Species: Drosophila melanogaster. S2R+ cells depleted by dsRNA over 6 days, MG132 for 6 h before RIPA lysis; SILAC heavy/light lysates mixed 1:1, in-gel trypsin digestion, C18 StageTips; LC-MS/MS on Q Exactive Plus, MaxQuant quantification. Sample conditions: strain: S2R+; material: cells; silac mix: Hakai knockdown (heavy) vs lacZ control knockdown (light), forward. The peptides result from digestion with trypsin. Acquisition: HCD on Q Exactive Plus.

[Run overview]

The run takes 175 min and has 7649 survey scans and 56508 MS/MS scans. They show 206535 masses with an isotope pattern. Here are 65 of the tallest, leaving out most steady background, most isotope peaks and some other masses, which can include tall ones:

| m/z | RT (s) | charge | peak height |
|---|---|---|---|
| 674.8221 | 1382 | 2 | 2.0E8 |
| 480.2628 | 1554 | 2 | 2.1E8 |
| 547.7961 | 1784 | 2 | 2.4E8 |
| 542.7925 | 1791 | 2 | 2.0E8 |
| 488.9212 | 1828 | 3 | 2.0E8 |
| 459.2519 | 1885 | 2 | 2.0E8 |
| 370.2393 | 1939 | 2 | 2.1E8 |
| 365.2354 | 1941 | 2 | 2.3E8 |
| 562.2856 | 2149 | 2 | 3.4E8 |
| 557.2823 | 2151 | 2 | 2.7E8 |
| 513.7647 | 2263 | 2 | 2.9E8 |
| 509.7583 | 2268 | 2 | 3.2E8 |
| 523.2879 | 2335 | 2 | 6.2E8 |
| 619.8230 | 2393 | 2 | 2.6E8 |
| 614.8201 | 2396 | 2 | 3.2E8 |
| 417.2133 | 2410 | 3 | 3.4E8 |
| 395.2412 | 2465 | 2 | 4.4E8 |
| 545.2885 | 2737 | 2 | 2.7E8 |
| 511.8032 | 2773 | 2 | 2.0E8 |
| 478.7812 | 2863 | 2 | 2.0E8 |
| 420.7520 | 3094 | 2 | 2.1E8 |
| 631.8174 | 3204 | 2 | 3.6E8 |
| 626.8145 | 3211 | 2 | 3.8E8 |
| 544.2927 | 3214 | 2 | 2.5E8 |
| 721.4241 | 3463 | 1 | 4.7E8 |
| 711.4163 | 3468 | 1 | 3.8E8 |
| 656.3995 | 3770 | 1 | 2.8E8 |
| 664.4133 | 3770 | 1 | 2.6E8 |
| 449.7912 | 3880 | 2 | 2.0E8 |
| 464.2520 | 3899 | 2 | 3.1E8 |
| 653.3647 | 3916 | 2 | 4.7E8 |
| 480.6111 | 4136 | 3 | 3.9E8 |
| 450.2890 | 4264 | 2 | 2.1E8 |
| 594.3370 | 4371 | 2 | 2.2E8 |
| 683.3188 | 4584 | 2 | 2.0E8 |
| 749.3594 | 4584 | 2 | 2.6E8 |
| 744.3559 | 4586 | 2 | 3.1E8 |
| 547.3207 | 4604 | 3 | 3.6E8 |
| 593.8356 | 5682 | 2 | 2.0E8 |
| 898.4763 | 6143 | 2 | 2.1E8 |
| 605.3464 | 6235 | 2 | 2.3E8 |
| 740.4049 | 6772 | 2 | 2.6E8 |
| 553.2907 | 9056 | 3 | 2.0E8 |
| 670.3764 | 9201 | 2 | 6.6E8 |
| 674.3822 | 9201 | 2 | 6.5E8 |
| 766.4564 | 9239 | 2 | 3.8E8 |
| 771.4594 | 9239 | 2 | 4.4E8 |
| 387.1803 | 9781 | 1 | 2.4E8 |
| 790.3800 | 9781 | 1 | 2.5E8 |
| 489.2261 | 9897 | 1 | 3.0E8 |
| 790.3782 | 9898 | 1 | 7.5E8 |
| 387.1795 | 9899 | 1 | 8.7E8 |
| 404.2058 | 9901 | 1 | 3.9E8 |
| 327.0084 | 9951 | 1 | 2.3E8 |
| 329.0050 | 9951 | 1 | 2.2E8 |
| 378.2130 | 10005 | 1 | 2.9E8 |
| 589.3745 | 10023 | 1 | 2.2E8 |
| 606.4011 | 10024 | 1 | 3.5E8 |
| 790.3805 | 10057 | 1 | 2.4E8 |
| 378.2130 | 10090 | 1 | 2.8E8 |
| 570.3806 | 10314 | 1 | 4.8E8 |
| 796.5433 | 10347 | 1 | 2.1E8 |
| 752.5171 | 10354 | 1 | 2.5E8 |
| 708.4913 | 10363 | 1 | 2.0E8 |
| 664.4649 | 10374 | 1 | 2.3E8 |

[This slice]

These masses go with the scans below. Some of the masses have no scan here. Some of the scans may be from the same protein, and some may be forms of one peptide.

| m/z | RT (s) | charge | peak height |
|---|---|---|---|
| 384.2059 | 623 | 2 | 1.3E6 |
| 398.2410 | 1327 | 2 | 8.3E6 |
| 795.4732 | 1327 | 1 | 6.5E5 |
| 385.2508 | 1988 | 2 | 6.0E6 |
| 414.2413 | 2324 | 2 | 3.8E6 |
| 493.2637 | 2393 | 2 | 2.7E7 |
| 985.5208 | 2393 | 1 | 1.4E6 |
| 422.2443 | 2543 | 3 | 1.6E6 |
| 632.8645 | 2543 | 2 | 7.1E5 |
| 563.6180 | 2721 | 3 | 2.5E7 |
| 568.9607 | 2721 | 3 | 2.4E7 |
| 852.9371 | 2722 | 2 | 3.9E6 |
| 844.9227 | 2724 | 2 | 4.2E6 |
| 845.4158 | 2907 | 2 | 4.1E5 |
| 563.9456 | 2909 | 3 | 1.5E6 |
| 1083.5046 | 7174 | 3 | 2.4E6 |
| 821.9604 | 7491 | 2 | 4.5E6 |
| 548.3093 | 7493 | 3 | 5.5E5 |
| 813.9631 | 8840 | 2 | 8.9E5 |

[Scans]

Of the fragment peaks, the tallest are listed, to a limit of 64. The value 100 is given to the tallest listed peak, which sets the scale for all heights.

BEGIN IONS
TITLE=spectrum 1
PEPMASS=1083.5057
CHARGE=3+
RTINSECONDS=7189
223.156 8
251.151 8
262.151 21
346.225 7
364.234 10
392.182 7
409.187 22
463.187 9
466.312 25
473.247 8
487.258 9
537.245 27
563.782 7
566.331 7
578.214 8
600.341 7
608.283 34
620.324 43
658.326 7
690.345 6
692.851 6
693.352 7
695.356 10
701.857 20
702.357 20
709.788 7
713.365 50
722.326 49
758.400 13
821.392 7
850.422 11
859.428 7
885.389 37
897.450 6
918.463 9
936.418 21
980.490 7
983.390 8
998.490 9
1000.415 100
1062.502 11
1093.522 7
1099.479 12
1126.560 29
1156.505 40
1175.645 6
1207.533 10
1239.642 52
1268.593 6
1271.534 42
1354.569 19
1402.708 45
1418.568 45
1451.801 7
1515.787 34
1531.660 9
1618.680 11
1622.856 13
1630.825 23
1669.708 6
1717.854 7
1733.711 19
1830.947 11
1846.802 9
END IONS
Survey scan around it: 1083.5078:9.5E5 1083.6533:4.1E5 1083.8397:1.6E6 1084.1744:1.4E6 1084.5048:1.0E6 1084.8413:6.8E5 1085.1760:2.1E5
Peptide candidates: {"HILTTM(ox)PSTQLYIDSLMDGVDYNAQM(diox)SR": 0.55, "HILTTM(ox)PSTQLYIDSLM(diox)DGVDYNAQMSR": 0.30}
The doubt is over which residue is modified.
From: LD21269p (Dmel\CG7182, Q9VSI1)
Ion assignments (first sequence): 262.151 y2, 1418.568 y12, 709.788 y12++, 1531.660 y13, 1618.680 y14, 1733.711 y15, 1846.802 y16, 251.151 b2, 364.234 b3, 566.331 b5, 713.365 b6, 897.450 b8, 998.490 b9, 1126.560 b10, 563.782 b10++, 1239.642 b11, 620.324 b11++, 1402.708 b12, 701.857 b12++, 1515.787 b13, 758.400 b13++, 1630.825 b14, 1717.854 b15, 859.428 b15++, 1830.947 b16, 346.225 b3-H2O, 695.356 b6-H2O, 980.490 b9-H2O, 1175.645 b11-CH4SO, 692.851 b12-H2O++, 850.422 b15-H2O++, 223.156 a2, 392.182 internal YID, 690.345 internal PSTQLY, 693.352 b12-H2O++ iso1, 702.357 b12++ iso1

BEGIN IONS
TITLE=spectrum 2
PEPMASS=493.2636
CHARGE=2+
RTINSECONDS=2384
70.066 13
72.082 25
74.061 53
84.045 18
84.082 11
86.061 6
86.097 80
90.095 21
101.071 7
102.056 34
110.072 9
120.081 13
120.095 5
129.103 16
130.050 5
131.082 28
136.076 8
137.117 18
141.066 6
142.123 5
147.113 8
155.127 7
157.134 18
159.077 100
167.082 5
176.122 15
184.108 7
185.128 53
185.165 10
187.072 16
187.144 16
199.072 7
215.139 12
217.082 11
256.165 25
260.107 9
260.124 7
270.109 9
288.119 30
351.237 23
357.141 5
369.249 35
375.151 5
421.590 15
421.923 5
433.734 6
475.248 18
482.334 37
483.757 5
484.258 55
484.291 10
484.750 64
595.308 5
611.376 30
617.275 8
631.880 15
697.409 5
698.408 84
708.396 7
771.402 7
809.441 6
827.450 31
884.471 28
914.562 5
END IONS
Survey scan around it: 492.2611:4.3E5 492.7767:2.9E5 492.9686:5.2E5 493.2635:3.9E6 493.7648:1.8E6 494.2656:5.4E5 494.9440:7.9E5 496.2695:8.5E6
Peptide candidates: {"TGESEILAR(+10)": 0.99}
From: LD21269p (Dmel\CG7182, Q9VSI1)
Ion assignments: 185.128 y1, 256.165 y2, 369.249 y3, 482.334 y4, 611.376 y5, 698.408 y6, 827.450 y7, 884.471 y8, 159.077 b2, 288.119 b3, 375.151 b4, 617.275 b6, 351.237 y3-H2O, 809.441 y7-H2O, 433.734 y8-H2O++, 141.066 b2-H2O, 270.109 b3-H2O, 357.141 b4-H2O, 74.061 a1, 131.082 a2, 260.124 a3, 484.258 p-H2O++, 484.750 p-NH3++, 187.072 internal GE, 199.072 internal ES-H2O, 217.082 internal ES, 84.045 imm(E-H2O), 86.097 imm(L/I), 102.056 imm(E)

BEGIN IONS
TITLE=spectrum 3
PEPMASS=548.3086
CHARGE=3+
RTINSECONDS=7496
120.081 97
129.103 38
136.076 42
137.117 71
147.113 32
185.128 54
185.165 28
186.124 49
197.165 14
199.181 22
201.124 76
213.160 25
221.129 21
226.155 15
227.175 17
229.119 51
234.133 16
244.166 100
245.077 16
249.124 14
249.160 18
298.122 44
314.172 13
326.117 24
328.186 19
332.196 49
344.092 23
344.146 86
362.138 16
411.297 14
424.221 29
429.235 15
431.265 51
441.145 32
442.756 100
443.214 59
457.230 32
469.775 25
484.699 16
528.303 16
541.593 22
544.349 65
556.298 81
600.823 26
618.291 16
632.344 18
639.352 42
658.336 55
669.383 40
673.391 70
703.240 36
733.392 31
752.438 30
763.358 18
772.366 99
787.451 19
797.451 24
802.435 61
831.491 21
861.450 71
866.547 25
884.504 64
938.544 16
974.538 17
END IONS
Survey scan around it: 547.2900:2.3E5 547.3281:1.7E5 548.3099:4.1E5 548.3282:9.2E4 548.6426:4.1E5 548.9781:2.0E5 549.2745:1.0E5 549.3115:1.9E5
Peptide candidates: {"IDDIVLLGATM(ox)QIPK": 0.99}
From: LD21269p (Dmel\CG7182, Q9VSI1)
Ion assignments: 147.113 y1, 244.166 y2, 632.344 y5, 733.392 y6, 861.450 y8, 974.538 y9, 229.119 b2, 344.146 b3, 457.230 b4, 556.298 b5, 669.383 b6, 129.103 y1-H2O, 226.155 y2-H2O, 797.451 y8-CH4SO, 201.124 a2, 429.235 a4, 528.303 a5, 328.186 internal DIV, 443.214 internal DDIV

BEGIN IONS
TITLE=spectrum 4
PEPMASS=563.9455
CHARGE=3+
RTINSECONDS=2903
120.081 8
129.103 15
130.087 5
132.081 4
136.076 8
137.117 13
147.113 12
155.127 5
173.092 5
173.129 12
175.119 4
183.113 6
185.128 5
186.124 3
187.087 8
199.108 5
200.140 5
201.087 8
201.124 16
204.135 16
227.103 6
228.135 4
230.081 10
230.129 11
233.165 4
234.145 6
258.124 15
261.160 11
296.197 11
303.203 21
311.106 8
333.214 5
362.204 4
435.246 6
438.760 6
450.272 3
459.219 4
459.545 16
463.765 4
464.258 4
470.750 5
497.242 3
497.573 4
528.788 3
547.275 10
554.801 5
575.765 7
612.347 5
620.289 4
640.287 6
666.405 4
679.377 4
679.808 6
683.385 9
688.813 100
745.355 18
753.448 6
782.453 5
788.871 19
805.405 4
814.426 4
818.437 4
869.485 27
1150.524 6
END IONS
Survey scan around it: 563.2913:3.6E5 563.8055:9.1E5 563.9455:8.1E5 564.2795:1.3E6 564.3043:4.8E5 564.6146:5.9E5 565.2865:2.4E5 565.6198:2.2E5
Peptide candidates: {"ISLPQ(deam)SEEGKGDDVSK": 0.99}
From: LD21269p (Dmel\CG7182, Q9VSI1)
Ion assignments: 147.113 y1, 234.145 y2, 333.214 y3, 620.289 y6, 805.405 y8, 1150.524 y11, 575.765 y11++, 640.287 y12++, 688.813 y13++, 459.545 y13+++, 745.355 y14++, 497.242 y14+++, 788.871 y15++, 201.124 b2, 129.103 y1-H2O, 130.087 y1-NH3, 459.219 y9-NH3++, 679.808 y13-H2O++, 183.113 b2-H2O, 296.197 b3-H2O, 173.129 a2, 186.124 internal GK, 199.108 internal PQ(deam)-CO, 227.103 internal PQ(deam), 497.573 y14+++ iso1

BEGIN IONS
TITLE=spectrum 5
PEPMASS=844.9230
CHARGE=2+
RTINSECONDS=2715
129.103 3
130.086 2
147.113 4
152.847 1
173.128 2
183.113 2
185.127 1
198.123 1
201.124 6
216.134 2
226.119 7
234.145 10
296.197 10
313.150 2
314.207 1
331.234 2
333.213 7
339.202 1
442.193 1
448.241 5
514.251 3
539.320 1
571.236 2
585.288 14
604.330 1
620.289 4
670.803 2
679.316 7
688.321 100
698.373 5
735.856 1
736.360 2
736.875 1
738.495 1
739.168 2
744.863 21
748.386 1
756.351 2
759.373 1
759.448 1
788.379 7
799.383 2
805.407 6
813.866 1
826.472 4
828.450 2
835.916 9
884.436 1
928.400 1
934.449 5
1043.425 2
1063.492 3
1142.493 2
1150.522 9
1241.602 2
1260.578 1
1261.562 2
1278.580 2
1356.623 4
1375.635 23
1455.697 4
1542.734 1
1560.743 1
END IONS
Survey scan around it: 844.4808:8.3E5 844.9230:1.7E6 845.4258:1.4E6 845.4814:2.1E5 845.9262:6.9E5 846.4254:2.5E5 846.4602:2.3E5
Relative to scan 4, this peptide measures about 0.98 Da lighter. The peaks in common include that scan's b2, y1, y2, y3, y6, y8 and y11. Shifted by that mass, divided by the ion's charge: scan 4's y13++ to 688.321, y14++ to 744.863, y15++ to 788.379.
Peptide candidates: {"ISLPQSEEGKGDDVSK": 0.99}
From: LD21269p (Dmel\CG7182, Q9VSI1)
Ion assignments: 147.113 y1, 234.145 y2, 333.213 y3, 448.241 y4, 620.289 y6, 748.386 y7, 805.407 y8, 934.449 y9, 1063.492 y10, 1150.522 y11, 1278.580 y12, 1375.635 y13, 688.321 y13++, 744.863 y14++, 788.379 y15++, 201.124 b2, 314.207 b3, 539.320 b5, 884.436 b8, 1241.602 b12, 1356.623 b13, 1455.697 b14, 1542.734 b15, 129.103 y1-H2O, 130.086 y1-NH3, 216.134 y2-H2O, 1260.578 y12-H2O, 1261.562 y12-NH3, 679.316 y13-H2O++, 735.856 y14-H2O++, 183.113 b2-H2O, 296.197 b3-H2O, 173.128 a2, 835.916 p-H2O++, 198.123 internal PQ-CO, 226.119 internal PQ, 313.150 internal PQS, 339.202 internal LPQ, 442.193 internal PQSE, 571.236 internal PQSEE, 736.360 y14-H2O++ iso1

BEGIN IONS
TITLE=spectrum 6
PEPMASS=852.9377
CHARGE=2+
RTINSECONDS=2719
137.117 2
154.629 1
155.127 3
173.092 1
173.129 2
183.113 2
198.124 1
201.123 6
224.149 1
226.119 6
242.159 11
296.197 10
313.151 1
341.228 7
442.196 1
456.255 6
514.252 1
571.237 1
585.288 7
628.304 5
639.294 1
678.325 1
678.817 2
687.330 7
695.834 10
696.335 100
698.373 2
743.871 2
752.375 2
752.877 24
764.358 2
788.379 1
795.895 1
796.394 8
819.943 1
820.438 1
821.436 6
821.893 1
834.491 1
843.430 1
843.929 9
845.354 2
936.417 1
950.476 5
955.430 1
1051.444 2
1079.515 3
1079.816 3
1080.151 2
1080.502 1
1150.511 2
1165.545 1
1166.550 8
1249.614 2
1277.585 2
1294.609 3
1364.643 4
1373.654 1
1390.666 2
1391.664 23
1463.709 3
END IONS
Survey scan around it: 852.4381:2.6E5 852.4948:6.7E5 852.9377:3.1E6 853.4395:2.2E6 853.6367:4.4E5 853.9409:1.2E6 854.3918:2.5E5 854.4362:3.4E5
Compared with scan 5, the neutral mass is about 16.03 Da heavier. Shared peaks include scan 5's b2. Shifted by that mass: that scan's y8 to 821.436, y9 to 950.476, y10 to 1079.515, y11 to 1166.550, y12 to 1294.609.
Peptide candidates: {"ISLPQSEEGK(+8)GDDVSK(+8)": 0.99}
From: LD21269p (Dmel\CG7182, Q9VSI1)
Ion assignments: 155.127 y1, 242.159 y2, 341.228 y3, 456.255 y4, 628.304 y6, 821.436 y8, 950.476 y9, 1079.515 y10, 1166.550 y11, 1294.609 y12, 1391.664 y13, 696.335 y13++, 752.877 y14++, 796.394 y15++, 201.123 b2, 1249.614 b12, 1364.643 b13, 1463.709 b14, 137.117 y1-H2O, 224.149 y2-H2O, 1277.585 y12-NH3, 639.294 y12-NH3++, 1373.654 y13-H2O, 687.330 y13-H2O++, 743.871 y14-H2O++, 183.113 b2-H2O, 296.197 b3-H2O, 173.129 a2, 843.929 p-H2O++, 198.124 internal PQ-CO, 226.119 internal PQ, 313.151 internal PQS, 442.196 internal PQSE, 571.237 internal PQSEE

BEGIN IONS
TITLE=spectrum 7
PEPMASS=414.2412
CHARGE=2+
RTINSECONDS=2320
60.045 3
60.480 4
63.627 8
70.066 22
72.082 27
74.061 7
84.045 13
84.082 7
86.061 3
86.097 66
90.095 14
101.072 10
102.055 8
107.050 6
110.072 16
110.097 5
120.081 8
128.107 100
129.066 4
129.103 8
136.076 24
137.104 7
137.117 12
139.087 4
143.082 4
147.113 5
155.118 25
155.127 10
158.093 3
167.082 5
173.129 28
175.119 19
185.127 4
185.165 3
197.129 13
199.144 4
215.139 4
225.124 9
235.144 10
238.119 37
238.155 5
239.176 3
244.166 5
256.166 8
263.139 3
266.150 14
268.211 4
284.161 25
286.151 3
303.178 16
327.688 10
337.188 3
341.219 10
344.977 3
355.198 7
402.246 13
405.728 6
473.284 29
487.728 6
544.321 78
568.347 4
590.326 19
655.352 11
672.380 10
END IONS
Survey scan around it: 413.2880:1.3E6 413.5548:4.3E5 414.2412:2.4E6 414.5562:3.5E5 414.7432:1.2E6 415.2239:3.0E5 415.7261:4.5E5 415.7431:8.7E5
Peptide candidates: {"(ac)-LQAAVGAR": 0.85}
From: LD21269p (Dmel\CG7182, Q9VSI1)
Ion assignments: 175.119 y1, 303.178 y3, 402.246 y4, 473.284 y5, 544.321 y6, 672.380 y7, 284.161 b2, 355.198 b3, 158.093 y1-NH3, 286.151 y3-NH3, 655.352 y7-NH3, 266.150 b2-H2O, 337.188 b3-H2O, 128.107 a1, 256.166 a2, 405.728 p-NH3++, 129.066 internal GA, 143.082 internal AA, 72.082 imm(V), 84.045 imm(Q-NH3), 86.097 imm(L/I), 101.072 imm(Q)

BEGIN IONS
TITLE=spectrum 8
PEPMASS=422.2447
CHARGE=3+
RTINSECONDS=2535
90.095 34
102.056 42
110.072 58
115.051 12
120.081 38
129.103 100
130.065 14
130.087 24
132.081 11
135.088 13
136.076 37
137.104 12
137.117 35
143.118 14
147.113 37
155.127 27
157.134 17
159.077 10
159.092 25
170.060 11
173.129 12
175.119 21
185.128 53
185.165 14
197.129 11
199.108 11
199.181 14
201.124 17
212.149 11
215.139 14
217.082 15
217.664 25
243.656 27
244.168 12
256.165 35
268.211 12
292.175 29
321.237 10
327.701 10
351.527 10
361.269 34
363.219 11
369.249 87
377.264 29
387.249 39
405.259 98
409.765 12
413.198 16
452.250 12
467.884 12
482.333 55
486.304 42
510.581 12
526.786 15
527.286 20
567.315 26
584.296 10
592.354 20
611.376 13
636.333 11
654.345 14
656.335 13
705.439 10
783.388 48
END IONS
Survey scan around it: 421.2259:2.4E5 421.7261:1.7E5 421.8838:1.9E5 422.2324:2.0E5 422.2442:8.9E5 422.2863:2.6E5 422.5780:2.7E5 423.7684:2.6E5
Against scan 2, this peptide measures about 279.20 Da heavier. Shared peaks include that scan's y1, y2, y3, y4 and y5. Moved by the same mass: scan 2's b3 to 567.315 (b5 here), b4 to 654.345 (b6 here).
Peptide candidates: {"LR(+10)TGESEILAR(+10)": 0.99}
From: LD21269p (Dmel\CG7182, Q9VSI1)
Ion assignments: 185.128 y1, 256.165 y2, 369.249 y3, 482.333 y4, 611.376 y5, 567.315 b5, 654.345 b6, 783.388 b7, 636.333 b6-H2O, 102.056 imm(E)

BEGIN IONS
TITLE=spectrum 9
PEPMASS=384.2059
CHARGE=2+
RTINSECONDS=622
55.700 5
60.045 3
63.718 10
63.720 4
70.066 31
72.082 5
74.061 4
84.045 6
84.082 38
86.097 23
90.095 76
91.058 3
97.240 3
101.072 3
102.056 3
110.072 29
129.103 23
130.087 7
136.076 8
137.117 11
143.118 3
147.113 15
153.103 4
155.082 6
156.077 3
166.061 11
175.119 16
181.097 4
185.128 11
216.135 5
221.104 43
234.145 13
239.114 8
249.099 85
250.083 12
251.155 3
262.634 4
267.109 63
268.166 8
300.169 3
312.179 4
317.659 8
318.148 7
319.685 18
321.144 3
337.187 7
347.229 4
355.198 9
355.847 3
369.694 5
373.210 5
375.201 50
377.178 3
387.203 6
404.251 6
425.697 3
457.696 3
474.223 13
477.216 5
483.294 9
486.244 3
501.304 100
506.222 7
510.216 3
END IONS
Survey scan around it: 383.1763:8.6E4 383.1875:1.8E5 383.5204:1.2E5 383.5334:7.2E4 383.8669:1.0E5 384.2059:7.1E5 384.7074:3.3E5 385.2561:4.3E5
Peptide candidates: {"EHPGLSK": 0.99}
From: LD21269p (Dmel\CG7182, Q9VSI1)
Ion assignments: 147.113 y1, 234.145 y2, 347.229 y3, 404.251 y4, 501.304 y5, 251.155 y5++, 319.685 y6++, 267.109 b2, 129.103 y1-H2O, 130.087 y1-NH3, 216.135 y2-H2O, 483.294 y5-H2O, 249.099 b2-H2O, 102.056 a1, 239.114 a2, 375.201 p-H2O++, 155.082 internal PG, 268.166 internal PGL, 355.198 internal PGLS, 60.045 imm(S), 70.066 imm(P), 84.045 imm(E-H2O), 84.082 imm(K-NH3), 86.097 imm(L/I), 110.072 imm(H)

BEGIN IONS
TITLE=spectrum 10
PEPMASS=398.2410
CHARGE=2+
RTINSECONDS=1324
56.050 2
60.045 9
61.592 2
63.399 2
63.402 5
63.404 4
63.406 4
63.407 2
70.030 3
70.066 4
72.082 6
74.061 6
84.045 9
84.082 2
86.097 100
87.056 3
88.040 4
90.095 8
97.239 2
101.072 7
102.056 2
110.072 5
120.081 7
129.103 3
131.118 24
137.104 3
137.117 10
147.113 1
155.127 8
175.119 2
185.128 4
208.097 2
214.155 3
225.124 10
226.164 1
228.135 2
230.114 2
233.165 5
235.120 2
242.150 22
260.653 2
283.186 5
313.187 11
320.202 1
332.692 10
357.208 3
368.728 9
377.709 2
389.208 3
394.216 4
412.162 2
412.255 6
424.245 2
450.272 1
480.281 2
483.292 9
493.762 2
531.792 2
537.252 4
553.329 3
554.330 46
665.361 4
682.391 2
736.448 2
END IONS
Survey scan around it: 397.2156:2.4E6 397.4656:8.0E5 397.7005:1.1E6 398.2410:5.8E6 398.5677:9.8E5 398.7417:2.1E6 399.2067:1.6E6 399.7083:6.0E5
Peptide candidates: {"LQAAVGAR(+10)": 0.99}
From: LD21269p (Dmel\CG7182, Q9VSI1)
Ion assignments: 185.128 y1, 412.255 y4, 554.330 y6, 682.391 y7, 242.150 b2, 313.187 b3, 483.292 b5, 665.361 y7-NH3, 225.124 b2-NH3, 214.155 a2, 228.135 internal AVG, 72.082 imm(V), 84.045 imm(Q-NH3), 86.097 imm(L/I), 101.072 imm(Q)

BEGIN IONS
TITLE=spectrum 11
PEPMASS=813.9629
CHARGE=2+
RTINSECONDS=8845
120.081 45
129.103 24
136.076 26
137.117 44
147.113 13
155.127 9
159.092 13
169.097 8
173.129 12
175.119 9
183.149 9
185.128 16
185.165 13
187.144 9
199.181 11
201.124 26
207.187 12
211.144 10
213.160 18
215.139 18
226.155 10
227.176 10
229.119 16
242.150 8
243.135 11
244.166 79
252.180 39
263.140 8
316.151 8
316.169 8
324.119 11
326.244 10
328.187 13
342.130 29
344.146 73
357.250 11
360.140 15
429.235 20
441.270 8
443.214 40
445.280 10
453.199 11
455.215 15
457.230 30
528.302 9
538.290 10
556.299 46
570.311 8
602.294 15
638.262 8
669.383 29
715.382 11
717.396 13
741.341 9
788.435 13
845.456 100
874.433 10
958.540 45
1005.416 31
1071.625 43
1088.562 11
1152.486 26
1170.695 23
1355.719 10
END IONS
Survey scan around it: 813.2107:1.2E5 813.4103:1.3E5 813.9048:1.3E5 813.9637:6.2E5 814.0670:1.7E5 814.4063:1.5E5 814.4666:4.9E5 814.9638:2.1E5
Relative to scan 3, the neutral mass is about 15.99 Da lighter. Recurring here: scan 3's b2, b3, b4, b5, b6, y1 and y2. Shifted by that mass: scan 3's y6 to 717.396, y8 to 845.456, y9 to 958.540.
Peptide candidates: {"IDDIVLLGATMQIPK": 0.99}
From: LD21269p (Dmel\CG7182, Q9VSI1)
Ion assignments: 147.113 y1, 244.166 y2, 357.250 y3, 717.396 y6, 788.435 y7, 845.456 y8, 958.540 y9, 1071.625 y10, 1170.695 y11, 229.119 b2, 344.146 b3, 457.230 b4, 556.299 b5, 669.383 b6, 129.103 y1-H2O, 226.155 y2-H2O, 538.290 b5-H2O, 201.124 a2, 316.151 a3, 429.235 a4, 528.302 a5, 183.149 internal IP-CO, 185.165 internal IV-CO, 199.181 internal LL-CO, 211.144 internal IP, 213.160 internal IV, 227.176 internal LL, 242.150 internal QI, 326.244 internal IVL, 328.187 internal DIV, 441.270 internal DIVL, 443.214 internal DDIV

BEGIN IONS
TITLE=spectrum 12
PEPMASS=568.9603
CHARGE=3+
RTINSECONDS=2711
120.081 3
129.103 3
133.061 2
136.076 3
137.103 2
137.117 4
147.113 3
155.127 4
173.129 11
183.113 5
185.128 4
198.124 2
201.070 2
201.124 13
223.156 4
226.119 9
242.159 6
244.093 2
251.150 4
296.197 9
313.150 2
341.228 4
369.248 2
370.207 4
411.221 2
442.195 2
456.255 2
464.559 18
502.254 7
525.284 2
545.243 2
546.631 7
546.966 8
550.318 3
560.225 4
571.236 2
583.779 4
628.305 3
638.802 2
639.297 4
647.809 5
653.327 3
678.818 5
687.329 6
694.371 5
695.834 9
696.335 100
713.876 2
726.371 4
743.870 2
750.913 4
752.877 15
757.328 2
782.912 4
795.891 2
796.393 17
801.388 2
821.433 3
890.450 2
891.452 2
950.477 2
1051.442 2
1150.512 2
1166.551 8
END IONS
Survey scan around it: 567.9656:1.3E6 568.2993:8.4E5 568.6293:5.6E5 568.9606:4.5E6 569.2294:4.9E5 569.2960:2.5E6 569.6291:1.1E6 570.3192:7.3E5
The same neutral mass as scan 6, in a different charge state and at about the same time. Shared peaks include that scan's y4, y6, y8, y9, y11, y13++, y14++ and y15++.
Peptide candidates: {"ISLPQSEEGK(+8)GDDVSK(+8)": 0.99}
From: LD21269p (Dmel\CG7182, Q9VSI1)
Ion assignments: 155.127 y1, 242.159 y2, 341.228 y3, 456.255 y4, 628.305 y6, 821.433 y8, 411.221 y8++, 950.477 y9, 1166.551 y11, 583.779 y11++, 647.809 y12++, 696.335 y13++, 464.559 y13+++, 752.877 y14++, 502.254 y14+++, 796.393 y15++, 201.124 b2, 137.117 y1-H2O, 638.802 y12-H2O++, 639.297 y12-NH3++, 687.329 y13-H2O++, 743.870 y14-H2O++, 183.113 b2-H2O, 296.197 b3-H2O, 173.129 a2, 198.124 internal PQ-CO, 226.119 internal PQ, 313.150 internal PQS, 442.195 internal PQSE, 571.236 internal PQSEE

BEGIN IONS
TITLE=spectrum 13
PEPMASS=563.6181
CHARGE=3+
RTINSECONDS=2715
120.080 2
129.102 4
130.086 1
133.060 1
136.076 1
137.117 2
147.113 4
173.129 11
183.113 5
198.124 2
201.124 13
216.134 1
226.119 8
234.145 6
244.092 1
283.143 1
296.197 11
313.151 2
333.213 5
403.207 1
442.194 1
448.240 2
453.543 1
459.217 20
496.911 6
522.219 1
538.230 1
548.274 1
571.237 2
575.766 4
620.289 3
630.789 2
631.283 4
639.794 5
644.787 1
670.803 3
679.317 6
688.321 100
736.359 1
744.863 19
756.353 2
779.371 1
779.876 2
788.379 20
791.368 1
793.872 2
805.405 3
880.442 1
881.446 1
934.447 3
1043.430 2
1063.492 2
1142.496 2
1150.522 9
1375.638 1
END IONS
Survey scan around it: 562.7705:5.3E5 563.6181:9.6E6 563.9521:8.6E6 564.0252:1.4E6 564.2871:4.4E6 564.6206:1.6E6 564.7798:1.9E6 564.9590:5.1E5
Same neutral mass as scan 5, at another charge and at about the same time. Shared peaks include that scan's y8, y9, y10, y11, y13, y13++, y14++ and y15++.
Peptide candidates: {"ISLPQSEEGKGDDVSK": 0.99}
From: LD21269p (Dmel\CG7182, Q9VSI1)
Ion assignments: 147.113 y1, 234.145 y2, 333.213 y3, 448.240 y4, 620.289 y6, 805.405 y8, 403.207 y8++, 934.447 y9, 1063.492 y10, 1150.522 y11, 575.766 y11++, 639.794 y12++, 1375.638 y13, 688.321 y13++, 744.863 y14++, 496.911 y14+++, 788.379 y15++, 201.124 b2, 129.102 y1-H2O, 130.086 y1-NH3, 216.134 y2-H2O, 459.217 y9-NH3++, 630.789 y12-H2O++, 631.283 y12-NH3++, 679.317 y13-H2O++, 779.371 y15-H2O++, 183.113 b2-H2O, 296.197 b3-H2O, 173.129 a2, 198.124 internal PQ-CO, 226.119 internal PQ, 313.151 internal PQS, 442.194 internal PQSE, 571.237 internal PQSEE, 779.876 y15-H2O++ iso1

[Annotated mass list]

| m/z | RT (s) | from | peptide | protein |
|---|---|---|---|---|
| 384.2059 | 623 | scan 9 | EHPGLSK | LD21269p (Q9VSI1) |
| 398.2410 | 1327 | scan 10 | LQAAVGAR(+10) | LD21269p (Q9VSI1) |
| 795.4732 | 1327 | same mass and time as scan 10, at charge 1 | LQAAVGAR(+10) | LD21269p (Q9VSI1) |
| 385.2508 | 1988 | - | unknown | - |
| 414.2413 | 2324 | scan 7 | (ac)-LQAAVGAR | LD21269p (Q9VSI1) |
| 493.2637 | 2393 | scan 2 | TGESEILAR(+10) | LD21269p (Q9VSI1) |
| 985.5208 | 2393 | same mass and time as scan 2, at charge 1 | TGESEILAR(+10) | LD21269p (Q9VSI1) |
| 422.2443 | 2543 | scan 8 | LR(+10)TGESEILAR(+10) | LD21269p (Q9VSI1) |
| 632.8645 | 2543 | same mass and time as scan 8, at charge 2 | LR(+10)TGESEILAR(+10) | LD21269p (Q9VSI1) |
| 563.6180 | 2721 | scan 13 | ISLPQSEEGKGDDVSK | LD21269p (Q9VSI1) |
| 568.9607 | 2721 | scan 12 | ISLPQSEEGK(+8)GDDVSK(+8) | LD21269p (Q9VSI1) |
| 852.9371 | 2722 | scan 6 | ISLPQSEEGK(+8)GDDVSK(+8) | LD21269p (Q9VSI1) |
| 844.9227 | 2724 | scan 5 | ISLPQSEEGKGDDVSK | LD21269p (Q9VSI1) |
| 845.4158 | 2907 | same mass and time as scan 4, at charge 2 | ISLPQ(deam)SEEGKGDDVSK | LD21269p (Q9VSI1) |
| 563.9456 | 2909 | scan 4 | ISLPQ(deam)SEEGKGDDVSK | LD21269p (Q9VSI1) |
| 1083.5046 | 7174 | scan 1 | HILTTM(ox)PSTQLYIDSLMDGVDYNAQM(diox)SR (site uncertain) | LD21269p (Q9VSI1) |
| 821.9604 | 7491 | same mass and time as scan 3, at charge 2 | IDDIVLLGATM(ox)QIPK | LD21269p (Q9VSI1) |
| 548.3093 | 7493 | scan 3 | IDDIVLLGATM(ox)QIPK | LD21269p (Q9VSI1) |
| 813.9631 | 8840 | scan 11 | IDDIVLLGATMQIPK | LD21269p (Q9VSI1) |

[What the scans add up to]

- Scans 1, 2, 3, 4, 5, 6, 7, 8, 9, 10, 11, 12 and 13: 7 peptides of LD21269p (Dmel\CG7182, Q9VSI1). These scans cover residues 286-313, 341-370, 445-460 and 467-477 of its 513 residues.